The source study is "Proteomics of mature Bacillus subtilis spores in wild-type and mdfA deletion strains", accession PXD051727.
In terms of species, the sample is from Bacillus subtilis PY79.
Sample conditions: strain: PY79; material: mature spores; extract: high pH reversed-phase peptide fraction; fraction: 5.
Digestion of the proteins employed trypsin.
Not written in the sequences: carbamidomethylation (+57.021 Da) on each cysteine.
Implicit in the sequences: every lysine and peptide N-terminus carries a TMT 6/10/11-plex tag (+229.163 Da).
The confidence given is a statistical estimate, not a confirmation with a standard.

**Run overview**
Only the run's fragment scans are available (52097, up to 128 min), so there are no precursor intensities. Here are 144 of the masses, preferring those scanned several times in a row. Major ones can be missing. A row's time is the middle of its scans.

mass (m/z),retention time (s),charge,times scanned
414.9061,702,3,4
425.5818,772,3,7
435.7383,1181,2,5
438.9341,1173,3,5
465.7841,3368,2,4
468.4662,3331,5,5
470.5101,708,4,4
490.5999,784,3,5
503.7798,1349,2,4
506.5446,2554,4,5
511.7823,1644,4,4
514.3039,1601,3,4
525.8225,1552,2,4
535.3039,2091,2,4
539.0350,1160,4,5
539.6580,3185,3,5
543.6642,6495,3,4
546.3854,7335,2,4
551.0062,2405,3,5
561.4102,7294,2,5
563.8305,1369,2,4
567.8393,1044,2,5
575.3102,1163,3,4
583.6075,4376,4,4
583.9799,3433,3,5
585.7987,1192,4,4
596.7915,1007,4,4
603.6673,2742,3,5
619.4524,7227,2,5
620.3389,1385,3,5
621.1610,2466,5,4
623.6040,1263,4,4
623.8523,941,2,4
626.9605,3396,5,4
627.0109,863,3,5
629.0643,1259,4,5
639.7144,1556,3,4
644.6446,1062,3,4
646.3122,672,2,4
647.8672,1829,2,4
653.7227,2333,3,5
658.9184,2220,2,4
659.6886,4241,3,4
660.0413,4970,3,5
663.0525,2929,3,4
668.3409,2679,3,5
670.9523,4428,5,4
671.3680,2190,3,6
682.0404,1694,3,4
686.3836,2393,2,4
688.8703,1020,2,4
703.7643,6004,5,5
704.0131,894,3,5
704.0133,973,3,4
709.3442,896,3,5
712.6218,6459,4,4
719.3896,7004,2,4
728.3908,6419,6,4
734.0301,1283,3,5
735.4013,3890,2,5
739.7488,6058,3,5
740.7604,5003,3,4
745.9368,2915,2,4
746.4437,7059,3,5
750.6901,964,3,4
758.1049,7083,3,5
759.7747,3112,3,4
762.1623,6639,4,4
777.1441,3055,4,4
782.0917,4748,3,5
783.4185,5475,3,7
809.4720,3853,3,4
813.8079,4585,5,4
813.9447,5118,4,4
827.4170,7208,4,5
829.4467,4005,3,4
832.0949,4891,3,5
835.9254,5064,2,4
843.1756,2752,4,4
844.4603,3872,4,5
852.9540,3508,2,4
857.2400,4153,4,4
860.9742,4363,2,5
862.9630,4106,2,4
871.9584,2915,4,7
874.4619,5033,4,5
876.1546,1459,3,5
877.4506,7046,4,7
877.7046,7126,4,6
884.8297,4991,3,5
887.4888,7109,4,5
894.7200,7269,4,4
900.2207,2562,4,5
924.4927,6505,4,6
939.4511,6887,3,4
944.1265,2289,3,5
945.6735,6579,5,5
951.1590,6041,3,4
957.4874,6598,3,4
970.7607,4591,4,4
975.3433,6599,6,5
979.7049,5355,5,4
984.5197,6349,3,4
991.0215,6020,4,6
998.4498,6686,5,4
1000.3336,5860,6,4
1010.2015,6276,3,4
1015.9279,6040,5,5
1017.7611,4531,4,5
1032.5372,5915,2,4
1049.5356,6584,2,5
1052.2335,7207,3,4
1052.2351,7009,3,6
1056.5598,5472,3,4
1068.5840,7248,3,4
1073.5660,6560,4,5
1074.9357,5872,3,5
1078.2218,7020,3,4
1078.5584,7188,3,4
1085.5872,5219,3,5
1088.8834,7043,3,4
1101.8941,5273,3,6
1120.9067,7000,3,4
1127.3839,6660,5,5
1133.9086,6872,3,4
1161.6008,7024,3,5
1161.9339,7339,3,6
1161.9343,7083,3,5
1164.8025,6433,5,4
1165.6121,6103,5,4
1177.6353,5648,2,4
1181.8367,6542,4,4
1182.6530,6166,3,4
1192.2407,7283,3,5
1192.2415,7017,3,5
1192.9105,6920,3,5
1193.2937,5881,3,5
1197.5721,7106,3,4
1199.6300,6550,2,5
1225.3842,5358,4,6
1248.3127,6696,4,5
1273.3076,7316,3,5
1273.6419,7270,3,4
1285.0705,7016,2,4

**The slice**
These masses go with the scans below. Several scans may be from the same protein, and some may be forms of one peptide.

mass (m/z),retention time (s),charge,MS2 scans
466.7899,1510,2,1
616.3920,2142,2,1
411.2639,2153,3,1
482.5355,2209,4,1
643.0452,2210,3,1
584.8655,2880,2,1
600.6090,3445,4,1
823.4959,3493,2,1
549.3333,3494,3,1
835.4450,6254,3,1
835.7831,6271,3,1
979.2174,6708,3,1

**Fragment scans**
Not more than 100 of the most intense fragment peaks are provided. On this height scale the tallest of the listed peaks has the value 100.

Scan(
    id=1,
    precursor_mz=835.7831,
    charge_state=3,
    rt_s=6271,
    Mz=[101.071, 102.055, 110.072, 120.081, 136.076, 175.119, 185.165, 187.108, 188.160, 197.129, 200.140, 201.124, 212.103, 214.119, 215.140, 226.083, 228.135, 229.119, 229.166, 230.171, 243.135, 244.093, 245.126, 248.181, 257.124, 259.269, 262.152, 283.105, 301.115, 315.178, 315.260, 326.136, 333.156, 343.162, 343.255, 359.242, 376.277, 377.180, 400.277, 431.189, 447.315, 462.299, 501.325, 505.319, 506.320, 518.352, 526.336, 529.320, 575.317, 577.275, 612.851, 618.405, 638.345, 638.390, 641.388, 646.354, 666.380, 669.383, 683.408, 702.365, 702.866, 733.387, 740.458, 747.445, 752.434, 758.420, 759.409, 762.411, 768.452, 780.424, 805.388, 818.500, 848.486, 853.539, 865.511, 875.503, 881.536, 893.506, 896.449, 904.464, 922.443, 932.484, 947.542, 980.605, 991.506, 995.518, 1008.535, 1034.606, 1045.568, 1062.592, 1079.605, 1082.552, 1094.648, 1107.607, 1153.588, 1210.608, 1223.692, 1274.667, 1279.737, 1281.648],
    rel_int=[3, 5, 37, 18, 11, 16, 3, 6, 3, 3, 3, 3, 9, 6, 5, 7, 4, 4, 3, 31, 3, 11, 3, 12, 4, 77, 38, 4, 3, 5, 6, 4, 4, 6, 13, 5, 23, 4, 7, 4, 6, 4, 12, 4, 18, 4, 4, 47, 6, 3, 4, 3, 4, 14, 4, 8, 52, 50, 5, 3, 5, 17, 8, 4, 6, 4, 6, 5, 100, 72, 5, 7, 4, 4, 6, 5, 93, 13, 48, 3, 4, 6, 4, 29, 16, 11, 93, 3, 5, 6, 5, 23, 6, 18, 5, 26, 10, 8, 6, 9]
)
Sequence: IYYVIVNEAGASVYSASELAR selected as M+1 0.99
From: Uncharacterized protein YdcI (ydcI, O31489)
What each peak is:
imm. E	102.055
imm. Y	136.076
y1	175.119
intact tag	230.171
a1	315.260
internal-VNE	343.162
b1	343.255
y3	359.242
b2	506.320
y5	575.317
a3	641.388
y6	646.354
b3	669.383
y7	733.387
a4	740.458
b4	768.452
a5	853.539
b5	881.536
y8	896.449
b6	980.605
y19-NH3++	991.506
y9	995.518
y10	1082.552
b7	1094.648
y11	1153.588
y12	1210.608
b8	1223.692
y13	1281.648

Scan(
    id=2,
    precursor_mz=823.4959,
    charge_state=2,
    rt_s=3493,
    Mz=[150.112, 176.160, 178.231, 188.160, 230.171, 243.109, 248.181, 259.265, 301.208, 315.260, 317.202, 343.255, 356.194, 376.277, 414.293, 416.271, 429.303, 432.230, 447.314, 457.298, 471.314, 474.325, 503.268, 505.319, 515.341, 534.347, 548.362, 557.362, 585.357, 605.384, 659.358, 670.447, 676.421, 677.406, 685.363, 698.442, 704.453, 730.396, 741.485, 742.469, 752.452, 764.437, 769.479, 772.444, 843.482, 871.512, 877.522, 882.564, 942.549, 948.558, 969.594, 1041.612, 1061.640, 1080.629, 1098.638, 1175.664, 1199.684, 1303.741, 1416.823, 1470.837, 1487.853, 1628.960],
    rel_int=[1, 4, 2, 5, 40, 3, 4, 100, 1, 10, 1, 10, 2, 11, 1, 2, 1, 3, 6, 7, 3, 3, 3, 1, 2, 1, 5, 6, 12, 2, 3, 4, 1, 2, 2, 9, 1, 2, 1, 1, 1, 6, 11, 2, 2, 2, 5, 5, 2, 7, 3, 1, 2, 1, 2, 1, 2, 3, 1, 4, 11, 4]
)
Sequence: INQLALSETAK 0.99
From: Uncharacterized protein YdcI (ydcI, O31489)
What each peak is:
intact tag	230.171
a1	315.260
b1	343.255
internal-NQL	356.194
y1	376.277
a2	429.303
y2	447.314
b2	457.298
y3	548.362
a3	557.362
b3	585.357
a4	670.447
y4	677.406
b4	698.442
a5	741.485
b5-NH3	752.452
y5	764.437
b5	769.479
y6	877.522
b6	882.564
y7	948.558
b7	969.594
y8	1061.640
b8-H2O	1080.629
b8	1098.638
b9	1199.684
y10	1303.741

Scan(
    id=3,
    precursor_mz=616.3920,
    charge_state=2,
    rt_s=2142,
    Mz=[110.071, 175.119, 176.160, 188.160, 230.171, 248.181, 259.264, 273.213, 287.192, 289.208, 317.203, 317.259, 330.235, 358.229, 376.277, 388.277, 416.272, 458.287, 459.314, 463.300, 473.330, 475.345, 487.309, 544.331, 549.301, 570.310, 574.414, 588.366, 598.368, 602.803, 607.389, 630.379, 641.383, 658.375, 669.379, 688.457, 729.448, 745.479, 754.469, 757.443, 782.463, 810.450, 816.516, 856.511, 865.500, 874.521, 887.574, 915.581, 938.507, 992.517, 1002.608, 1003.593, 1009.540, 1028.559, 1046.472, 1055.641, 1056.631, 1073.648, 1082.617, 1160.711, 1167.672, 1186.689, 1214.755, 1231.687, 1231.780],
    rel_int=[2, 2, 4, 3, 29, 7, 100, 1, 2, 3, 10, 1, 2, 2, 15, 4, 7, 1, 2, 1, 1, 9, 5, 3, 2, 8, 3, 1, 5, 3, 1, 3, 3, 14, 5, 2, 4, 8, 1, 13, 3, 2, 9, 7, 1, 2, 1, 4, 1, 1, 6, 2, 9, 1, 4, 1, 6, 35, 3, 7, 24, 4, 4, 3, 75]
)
Sequence: SVAGNVVK 0.99
From: Uncharacterized protein YdcI (ydcI, O31489)
What each peak is:
intact tag	230.171
a1	289.208
b1	317.203
y1	376.277
a2	388.277
b2	416.272
a3	459.314
y2	475.345
b3	487.309
b4	544.331
y3	574.414
precursor-H2O++	607.389
a5	630.379
b5	658.375
y4	688.457
a6	729.448
y5	745.479
b6	757.443
y6	816.516
b7	856.511
y7	915.581
precursor	1231.780

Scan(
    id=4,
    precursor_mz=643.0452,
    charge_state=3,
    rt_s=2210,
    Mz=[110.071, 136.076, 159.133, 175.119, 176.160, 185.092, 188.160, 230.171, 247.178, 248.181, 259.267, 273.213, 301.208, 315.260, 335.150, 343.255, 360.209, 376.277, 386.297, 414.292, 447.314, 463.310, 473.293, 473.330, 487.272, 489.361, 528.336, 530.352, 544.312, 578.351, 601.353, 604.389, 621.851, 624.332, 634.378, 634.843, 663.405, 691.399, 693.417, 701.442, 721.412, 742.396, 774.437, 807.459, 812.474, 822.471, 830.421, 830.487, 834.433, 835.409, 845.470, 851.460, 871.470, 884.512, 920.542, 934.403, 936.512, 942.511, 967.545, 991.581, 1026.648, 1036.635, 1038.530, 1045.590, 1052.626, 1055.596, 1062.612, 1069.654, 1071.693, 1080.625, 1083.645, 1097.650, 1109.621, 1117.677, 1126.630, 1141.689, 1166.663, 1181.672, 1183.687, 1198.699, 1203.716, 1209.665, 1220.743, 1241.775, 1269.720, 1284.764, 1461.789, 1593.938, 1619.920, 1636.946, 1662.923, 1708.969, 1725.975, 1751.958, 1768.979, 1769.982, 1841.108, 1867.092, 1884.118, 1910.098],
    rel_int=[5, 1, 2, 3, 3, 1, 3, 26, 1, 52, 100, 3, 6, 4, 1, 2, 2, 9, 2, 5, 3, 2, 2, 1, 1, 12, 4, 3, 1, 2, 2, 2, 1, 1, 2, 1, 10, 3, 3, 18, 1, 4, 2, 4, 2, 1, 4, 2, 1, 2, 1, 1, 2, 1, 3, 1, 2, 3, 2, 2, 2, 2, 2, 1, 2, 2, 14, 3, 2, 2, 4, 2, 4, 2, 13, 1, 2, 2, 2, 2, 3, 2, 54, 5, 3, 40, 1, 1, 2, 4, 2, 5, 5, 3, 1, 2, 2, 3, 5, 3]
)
Sequence: LGLSTEHIGTAELK 0.90
From: Uncharacterized protein YdcI (ydcI, O31489)
What each peak is:
imm. H	110.071
intact tag	230.171
a1	315.260
b1	343.255
y1	376.277
y2	489.361
b5	701.442
b6-H2O	812.474
b6	830.487
b7	967.545
a8	1052.626
b8-H2O	1062.612
b8	1080.625
y8	1097.650
y9-NH3	1209.665

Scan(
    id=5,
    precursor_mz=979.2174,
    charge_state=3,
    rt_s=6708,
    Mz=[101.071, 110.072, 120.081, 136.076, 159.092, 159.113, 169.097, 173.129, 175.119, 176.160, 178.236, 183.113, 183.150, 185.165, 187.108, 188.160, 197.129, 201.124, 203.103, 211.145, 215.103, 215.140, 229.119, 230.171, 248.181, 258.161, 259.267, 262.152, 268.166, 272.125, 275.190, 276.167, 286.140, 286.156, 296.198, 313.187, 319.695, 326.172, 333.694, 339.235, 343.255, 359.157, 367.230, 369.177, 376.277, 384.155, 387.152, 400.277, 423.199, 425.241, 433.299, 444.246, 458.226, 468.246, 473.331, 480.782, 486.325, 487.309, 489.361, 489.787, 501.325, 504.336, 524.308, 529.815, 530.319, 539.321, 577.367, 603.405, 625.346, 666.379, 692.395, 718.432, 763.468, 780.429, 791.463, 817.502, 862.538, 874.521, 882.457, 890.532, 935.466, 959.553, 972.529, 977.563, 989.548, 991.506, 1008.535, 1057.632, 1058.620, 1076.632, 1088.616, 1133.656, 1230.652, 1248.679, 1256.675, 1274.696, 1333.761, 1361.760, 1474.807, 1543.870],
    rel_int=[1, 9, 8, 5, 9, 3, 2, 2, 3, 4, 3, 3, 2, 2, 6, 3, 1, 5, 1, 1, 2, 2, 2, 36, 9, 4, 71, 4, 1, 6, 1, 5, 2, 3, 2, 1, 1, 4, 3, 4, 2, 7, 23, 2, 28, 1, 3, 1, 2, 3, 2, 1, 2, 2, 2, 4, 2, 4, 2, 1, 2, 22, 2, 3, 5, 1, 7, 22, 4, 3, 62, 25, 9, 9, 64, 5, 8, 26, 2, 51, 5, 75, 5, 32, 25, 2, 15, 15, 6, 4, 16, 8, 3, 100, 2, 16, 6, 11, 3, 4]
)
Sequence: HPLDVVSVGDIVTVWVDGVDVQK selected as M+1 0.99
From: Uncharacterized protein YdcI (ydcI, O31489)
What each peak is:
imm. Q	101.071
imm. H	110.072
imm. W	159.092
internal-VS-CO	159.113
internal-VS-H2O	169.097
internal-VT-CO	173.129
internal-VT-H2O	183.113
internal-PL-CO	183.150
internal-VS	187.108
internal-VT	201.124
internal-PL	211.145
internal-DV	215.103
internal-LD	229.119
intact tag	230.171
internal-VW-CO	258.161
internal-VGD	272.125
internal-GDI	286.140
internal-VW	286.156
internal-PLD	326.172
a1	339.235
internal-SVGD	359.157
b1	367.230
y1	376.277
internal-DGVD	387.152
internal-PLDV	425.241
y2-H2O	486.325
y2-NH3	487.309
y2	504.336
internal-PLDVV	524.308
b8-H2O++	529.815
b8-H2O++ isotope	530.319
b3	577.367
y3	603.405
b4	692.395
y4	718.432
a5	763.468
b5	791.463
y5	817.502
a6	862.538
y6	874.521
b6	890.532
b7-H2O	959.553
y7-NH3	972.529
b7	977.563
y7	989.548
b8-H2O	1058.620
b8	1076.632
y8	1088.616
b9	1133.656
b10	1248.679
y9-H2O	1256.675
y9	1274.696
a11	1333.761
b11	1361.760
y11	1474.807
b13-H2O	1543.870

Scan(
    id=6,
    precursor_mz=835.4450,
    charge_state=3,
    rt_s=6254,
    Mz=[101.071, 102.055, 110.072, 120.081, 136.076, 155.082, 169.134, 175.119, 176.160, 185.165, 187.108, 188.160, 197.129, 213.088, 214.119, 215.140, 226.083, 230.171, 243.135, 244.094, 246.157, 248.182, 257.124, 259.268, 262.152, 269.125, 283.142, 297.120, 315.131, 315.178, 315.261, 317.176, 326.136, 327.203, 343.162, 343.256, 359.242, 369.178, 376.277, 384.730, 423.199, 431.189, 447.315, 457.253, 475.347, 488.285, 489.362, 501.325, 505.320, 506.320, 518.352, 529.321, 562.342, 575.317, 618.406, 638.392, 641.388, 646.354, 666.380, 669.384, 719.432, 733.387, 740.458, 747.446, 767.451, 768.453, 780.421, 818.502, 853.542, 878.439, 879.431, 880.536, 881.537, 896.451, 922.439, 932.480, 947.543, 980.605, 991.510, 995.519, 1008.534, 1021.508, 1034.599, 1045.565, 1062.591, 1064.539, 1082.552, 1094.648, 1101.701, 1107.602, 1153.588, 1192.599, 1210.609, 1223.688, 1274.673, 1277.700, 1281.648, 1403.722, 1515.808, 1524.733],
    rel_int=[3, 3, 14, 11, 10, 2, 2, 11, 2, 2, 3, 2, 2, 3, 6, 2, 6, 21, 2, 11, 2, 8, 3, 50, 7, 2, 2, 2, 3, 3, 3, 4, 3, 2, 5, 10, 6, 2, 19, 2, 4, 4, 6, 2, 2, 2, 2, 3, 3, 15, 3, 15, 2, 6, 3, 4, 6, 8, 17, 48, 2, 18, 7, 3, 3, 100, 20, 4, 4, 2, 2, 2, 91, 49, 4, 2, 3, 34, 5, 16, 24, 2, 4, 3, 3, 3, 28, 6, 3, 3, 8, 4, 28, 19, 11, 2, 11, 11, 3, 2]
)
Sequence: IYYVIVNEAGASVYSASELAR 0.99
From: Uncharacterized protein YdcI (ydcI, O31489)
What each peak is:
imm. E	102.055
imm. Y	136.076
y1	175.119
internal-SV	187.108
internal-VN	214.119
internal-EL-CO	215.140
internal-NE-H2O	226.083
intact tag	230.171
internal-EL	243.135
internal-NE	244.094
y2	246.157
internal-NEA-H2O	297.120
internal-NEA	315.131
a1	315.261
internal-IVN	327.203
internal-VNE	343.162
b1	343.256
y3	359.242
y4	488.285
b2	506.320
y5	575.317
a3	641.388
y6	646.354
b3	669.384
y7	733.387
a4	740.458
b4	768.453
a5	853.542
y8-H2O	878.439
y8-NH3	879.431
b5	881.537
y8	896.451
b6	980.605
y9	995.519
y10-H2O	1064.539
y10	1082.552
b7	1094.648
y11	1153.588
y12-H2O	1192.599
y12	1210.609
b8	1223.688
b9-NH3	1277.700
y13	1281.648
y15	1524.733

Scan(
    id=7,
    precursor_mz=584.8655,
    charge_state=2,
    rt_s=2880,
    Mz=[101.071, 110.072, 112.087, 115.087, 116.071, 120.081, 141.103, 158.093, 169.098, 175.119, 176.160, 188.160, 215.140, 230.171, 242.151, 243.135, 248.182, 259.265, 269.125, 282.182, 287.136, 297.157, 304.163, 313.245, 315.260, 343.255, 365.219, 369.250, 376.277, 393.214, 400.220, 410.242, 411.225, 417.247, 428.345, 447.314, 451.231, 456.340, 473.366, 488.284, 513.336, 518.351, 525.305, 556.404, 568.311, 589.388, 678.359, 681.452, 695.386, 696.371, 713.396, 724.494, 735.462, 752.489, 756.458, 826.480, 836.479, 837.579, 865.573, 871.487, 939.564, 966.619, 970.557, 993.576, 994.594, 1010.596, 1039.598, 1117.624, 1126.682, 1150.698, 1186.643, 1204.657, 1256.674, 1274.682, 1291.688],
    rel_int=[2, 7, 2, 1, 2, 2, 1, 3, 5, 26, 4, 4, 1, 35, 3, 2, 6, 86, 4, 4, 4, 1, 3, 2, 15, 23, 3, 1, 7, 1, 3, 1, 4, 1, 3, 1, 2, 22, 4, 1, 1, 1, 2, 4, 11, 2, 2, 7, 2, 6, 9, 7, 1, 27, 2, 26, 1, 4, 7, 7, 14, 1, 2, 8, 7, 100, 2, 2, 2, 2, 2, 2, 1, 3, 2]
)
Sequence: LIQPAIER 0.99
From: Uncharacterized protein YdcI (ydcI, O31489)
What each peak is:
imm. Q	101.071
imm. R-NH3	112.087
y1-NH3	158.093
y1	175.119
intact tag	230.171
internal-PAI	282.182
y2-NH3	287.136
internal-QPA	297.157
y2	304.163
a1	315.260
b1	343.255
y3-NH3	400.220
internal-IQPA	410.242
internal-PAIE	411.225
y3	417.247
a2	428.345
b2	456.340
y4	488.284
a3	556.404
y5-NH3	568.311
b4	681.452
y6-H2O	695.386
y6-NH3	696.371
y6	713.396
a5	724.494
b5-NH3	735.462
b5	752.489
y7	826.480
a6	837.579
b6	865.573
Probably co-isolated: RIAADDVFSSHM[+15.9949]AVAAAK/4 at m/z 584.32, with y1 376.277, y2 447.314, y3 518.351, y4 589.388, b5 756.458, b6 871.487, b7 970.557, b8 1117.624, b9 1204.657, b10 1291.688

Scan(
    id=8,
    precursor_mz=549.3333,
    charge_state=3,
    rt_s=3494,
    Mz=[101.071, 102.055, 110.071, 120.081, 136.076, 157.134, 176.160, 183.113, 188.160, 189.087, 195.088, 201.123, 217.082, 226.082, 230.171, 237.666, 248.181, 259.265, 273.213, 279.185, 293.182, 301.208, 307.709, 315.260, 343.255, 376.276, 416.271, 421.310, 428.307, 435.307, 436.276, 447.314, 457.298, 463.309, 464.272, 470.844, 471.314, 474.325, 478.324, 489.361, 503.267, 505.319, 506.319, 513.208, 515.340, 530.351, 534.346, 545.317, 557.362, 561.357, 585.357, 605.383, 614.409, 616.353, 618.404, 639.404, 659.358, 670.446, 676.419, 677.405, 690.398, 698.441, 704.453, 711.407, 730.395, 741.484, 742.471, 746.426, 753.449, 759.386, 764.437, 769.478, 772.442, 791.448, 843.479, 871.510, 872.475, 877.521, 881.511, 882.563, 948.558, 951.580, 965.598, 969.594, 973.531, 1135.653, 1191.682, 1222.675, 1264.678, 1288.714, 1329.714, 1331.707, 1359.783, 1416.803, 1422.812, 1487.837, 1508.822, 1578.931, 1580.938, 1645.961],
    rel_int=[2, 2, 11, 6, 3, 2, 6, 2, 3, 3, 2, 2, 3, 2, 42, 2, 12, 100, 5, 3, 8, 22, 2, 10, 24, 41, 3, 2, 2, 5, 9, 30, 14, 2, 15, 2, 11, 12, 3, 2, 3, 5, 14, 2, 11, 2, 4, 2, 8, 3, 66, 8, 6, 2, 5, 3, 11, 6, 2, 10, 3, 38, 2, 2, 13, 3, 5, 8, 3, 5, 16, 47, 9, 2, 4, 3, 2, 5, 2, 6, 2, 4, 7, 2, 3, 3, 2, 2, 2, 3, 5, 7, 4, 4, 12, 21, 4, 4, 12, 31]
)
Same neutral mass as scan 2, in a different charge state and at about the same time. Shared peaks include scan 2's b6, b7, y1, y2, y4, y5, y6 and y7.
Sequence: INQLALSETAK 0.99
From: Uncharacterized protein YdcI (ydcI, O31489)
What each peak is:
imm. Q	101.071
imm. E	102.055
intact tag	230.171
a1	315.260
b1	343.255
y1	376.276
y2	447.314
b2	457.298
y3-H2O	530.351
a3	557.362
b3	585.357
a4	670.446
y4	677.405
b4	698.441
a5	741.484
y5-H2O	746.426
y5	764.437
b5	769.478
y6	877.521
b6	882.563
y7	948.558
b7-H2O	951.580
b7	969.594

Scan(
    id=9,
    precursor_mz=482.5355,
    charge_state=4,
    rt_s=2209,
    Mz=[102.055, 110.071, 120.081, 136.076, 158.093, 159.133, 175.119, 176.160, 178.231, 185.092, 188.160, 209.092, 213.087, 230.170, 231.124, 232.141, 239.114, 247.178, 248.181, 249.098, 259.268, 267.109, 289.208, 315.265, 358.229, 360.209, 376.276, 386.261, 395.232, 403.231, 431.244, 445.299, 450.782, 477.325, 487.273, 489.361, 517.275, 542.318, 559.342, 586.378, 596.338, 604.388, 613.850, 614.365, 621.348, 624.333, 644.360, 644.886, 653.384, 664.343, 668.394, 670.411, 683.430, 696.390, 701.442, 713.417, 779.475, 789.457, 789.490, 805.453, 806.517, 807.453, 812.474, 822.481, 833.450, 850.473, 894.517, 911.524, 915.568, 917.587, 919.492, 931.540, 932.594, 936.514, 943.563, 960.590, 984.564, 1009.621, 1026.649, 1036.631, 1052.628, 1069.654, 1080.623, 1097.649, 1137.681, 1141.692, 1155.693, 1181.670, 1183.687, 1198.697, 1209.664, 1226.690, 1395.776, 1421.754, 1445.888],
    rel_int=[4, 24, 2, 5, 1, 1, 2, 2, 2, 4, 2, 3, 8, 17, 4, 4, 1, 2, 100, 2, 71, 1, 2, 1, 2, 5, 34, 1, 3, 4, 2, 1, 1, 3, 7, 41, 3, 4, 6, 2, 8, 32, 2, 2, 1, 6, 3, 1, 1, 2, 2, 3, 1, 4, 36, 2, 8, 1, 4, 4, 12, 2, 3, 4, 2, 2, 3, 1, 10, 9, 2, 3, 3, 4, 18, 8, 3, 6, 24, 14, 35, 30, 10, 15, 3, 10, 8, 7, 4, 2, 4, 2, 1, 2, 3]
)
Same neutral mass as scan 4, at another charge and at about the same time. The peaks in common include scan 4's b5, b8, y1, y2 and y8.
Sequence: LGLSTEHIGTAELK 0.90
From: Uncharacterized protein YdcI (ydcI, O31489)
What each peak is:
imm. E	102.055
imm. H	110.071
intact tag	230.170
y1	376.276
y2	489.361
y9++	613.850
b5-H2O	683.430
b5	701.442
b6-H2O	812.474
y7-NH3	943.563
y7	960.590
a8	1052.628
b8	1080.623
y8	1097.649
y9-NH3	1209.664
y9	1226.690

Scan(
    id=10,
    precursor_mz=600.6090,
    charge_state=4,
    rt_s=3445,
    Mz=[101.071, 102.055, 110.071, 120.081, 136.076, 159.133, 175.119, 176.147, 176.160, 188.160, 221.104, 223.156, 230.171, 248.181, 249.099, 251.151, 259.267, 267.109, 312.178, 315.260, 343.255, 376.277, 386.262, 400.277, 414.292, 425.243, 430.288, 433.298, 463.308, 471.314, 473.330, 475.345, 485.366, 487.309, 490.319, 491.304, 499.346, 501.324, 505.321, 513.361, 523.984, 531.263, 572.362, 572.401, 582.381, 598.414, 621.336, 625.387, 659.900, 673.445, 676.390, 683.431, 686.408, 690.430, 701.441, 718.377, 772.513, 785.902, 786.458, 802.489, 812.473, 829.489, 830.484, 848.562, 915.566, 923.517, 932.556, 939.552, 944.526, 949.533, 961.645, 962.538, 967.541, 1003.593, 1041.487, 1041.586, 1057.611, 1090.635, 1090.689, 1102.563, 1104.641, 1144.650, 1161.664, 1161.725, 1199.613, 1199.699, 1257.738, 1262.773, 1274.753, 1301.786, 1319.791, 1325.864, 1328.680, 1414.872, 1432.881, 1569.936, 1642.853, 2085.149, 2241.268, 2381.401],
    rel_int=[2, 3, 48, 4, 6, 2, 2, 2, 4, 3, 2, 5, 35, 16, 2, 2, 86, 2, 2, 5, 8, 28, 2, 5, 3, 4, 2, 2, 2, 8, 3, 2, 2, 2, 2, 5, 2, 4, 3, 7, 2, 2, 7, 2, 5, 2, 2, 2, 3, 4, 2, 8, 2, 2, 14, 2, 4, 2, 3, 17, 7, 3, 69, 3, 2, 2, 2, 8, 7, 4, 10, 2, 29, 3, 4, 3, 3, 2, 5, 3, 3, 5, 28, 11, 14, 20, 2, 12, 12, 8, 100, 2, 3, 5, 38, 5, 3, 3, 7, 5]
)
Compared with scan 4, the neutral mass is about 472.29 Da heavier. Shared peaks include scan 4's b1, b5, b6, b7 and y1. Shifted by that mass: scan 4's y2 to 961.645 (y4 here), y8 to 1569.936 (y10 here).
Sequence: LGLSTEHIGTAELKDK 0.99
From: Uncharacterized protein YdcI (ydcI, O31489)
What each peak is:
imm. E	102.055
imm. H	110.071
internal-HI-CO	223.156
intact tag	230.171
internal-EH-H2O	249.099
internal-HI	251.151
internal-EH	267.109
a1	315.260
b1	343.255
y1	376.277
b2	400.277
a3	485.366
y2	491.304
b3	513.361
y10+++	523.984
y6-H2O++	572.362
b4-H2O	582.381
a5	673.445
b5-H2O	683.431
b5	701.441
a6	802.489
b6-H2O	812.473
b6	830.484
y3	848.562
a7	939.552
b7-H2O	949.533
y4	961.645
b7	967.541
y5	1090.689
y6	1161.725
y7	1262.773
y8-H2O	1301.786
y8	1319.791
y9-H2O	1414.872
y9	1432.881
y10	1569.936

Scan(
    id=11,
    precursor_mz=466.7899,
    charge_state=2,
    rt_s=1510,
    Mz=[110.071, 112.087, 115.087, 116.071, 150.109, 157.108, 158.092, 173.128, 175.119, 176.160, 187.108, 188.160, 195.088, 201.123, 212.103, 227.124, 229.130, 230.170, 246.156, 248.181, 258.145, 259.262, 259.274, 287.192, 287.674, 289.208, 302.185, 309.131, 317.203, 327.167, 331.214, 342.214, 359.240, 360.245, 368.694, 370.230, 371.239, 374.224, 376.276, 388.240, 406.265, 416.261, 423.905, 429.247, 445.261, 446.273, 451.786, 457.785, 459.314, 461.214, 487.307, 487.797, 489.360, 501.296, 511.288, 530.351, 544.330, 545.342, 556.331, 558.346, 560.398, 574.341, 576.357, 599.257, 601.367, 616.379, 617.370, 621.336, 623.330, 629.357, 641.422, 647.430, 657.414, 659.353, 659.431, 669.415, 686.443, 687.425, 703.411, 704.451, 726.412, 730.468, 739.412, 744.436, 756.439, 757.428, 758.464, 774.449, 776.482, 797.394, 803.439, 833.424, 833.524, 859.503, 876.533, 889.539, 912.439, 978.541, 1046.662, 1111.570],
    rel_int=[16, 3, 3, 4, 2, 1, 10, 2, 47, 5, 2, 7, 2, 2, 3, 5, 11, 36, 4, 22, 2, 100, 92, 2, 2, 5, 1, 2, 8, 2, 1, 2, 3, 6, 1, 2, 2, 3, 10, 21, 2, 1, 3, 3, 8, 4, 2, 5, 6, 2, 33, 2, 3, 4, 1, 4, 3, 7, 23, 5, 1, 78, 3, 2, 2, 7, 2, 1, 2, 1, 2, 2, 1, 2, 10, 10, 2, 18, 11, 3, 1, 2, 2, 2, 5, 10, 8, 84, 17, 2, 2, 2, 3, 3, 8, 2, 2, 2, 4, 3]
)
Sequence: SAVSIAR 0.99
From: Uncharacterized protein YdcI (ydcI, O31489)
What each peak is:
imm. R-NH3	112.087
y1-H2O	157.108
y1-NH3	158.092
y1	175.119
y2-NH3	229.130
intact tag	230.170
y2	246.156
internal-AVS	258.145
a1	289.208
b1	317.203
y3-NH3	342.214
y3	359.240
a2	360.245
b2-H2O	370.230
b2	388.240
y4-NH3	429.247
y4	446.273
precursor-H2O++	457.785
a3	459.314
b3	487.307
y5	545.342
b4-H2O	556.331
b4	574.341
y6	616.379
a5	659.431
b5-H2O	669.415
b5	687.425
a6	730.468
b6	758.464

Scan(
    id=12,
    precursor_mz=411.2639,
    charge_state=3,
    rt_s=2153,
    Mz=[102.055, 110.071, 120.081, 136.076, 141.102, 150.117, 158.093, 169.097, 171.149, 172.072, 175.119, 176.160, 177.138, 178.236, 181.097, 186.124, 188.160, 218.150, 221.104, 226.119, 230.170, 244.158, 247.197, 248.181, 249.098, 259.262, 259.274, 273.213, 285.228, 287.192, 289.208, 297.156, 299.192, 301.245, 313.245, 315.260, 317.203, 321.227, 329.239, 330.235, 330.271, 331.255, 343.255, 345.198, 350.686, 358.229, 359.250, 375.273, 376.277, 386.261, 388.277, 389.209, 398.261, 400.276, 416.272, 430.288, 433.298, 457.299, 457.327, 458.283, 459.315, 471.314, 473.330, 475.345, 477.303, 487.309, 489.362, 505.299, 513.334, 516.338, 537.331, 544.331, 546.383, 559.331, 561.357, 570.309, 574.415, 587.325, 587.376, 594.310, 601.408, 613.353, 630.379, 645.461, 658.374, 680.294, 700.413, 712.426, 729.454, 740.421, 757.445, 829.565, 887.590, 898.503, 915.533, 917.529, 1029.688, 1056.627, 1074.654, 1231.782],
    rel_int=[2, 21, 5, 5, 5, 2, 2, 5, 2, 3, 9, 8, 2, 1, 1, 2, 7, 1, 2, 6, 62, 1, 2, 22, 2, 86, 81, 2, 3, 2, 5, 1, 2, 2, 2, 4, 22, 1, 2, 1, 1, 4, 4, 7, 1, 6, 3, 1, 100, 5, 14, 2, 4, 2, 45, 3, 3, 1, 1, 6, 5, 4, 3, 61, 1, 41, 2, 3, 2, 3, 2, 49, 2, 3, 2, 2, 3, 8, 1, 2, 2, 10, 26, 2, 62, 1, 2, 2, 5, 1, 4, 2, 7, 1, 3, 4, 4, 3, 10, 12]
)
The same neutral mass as scan 3, in a different charge state and at about the same time. Shared peaks include scan 3's b2, b3, b4, b5, b6, y1, y2 and y3.
Sequence: SVAGNVVK 0.99
From: Uncharacterized protein YdcI (ydcI, O31489)
What each peak is:
internal-GN	172.072
intact tag	230.170
a1	289.208
b1	317.203
y1-NH3	359.250
y1	376.277
a2	388.277
b2-H2O	398.261
b2	416.272
a3	459.315
y2	475.345
b3	487.309
a4	516.338
b4	544.331
y3	574.415
a5	630.379
b5	658.374
b6-NH3	740.421
b6	757.445
precursor	1231.782

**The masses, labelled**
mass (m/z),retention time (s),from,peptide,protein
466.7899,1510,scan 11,SAVSIAR,ydcI
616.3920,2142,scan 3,SVAGNVVK,ydcI
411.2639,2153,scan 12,SVAGNVVK,ydcI
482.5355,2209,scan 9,LGLSTEHIGTAELK,ydcI
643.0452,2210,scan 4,LGLSTEHIGTAELK,ydcI
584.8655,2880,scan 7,LIQPAIER,ydcI
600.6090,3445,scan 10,LGLSTEHIGTAELKDK,ydcI
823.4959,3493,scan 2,INQLALSETAK,ydcI
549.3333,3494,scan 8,INQLALSETAK,ydcI
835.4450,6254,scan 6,IYYVIVNEAGASVYSASELAR,ydcI
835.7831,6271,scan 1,IYYVIVNEAGASVYSASELAR selected as M+1,ydcI
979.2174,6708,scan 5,HPLDVVSVGDIVTVWVDGVDVQK selected as M+1,ydcI

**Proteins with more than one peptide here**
- Scans 1, 2, 3, 4, 5, 6, 7, 8, 9, 10, 11 and 12: 8 peptides of Uncharacterized protein YdcI (ydcI, O31489). These scans cover residues 280-287, 405-425, 437-443, 510-517, 578-604 and 688-710 of its 719 residues.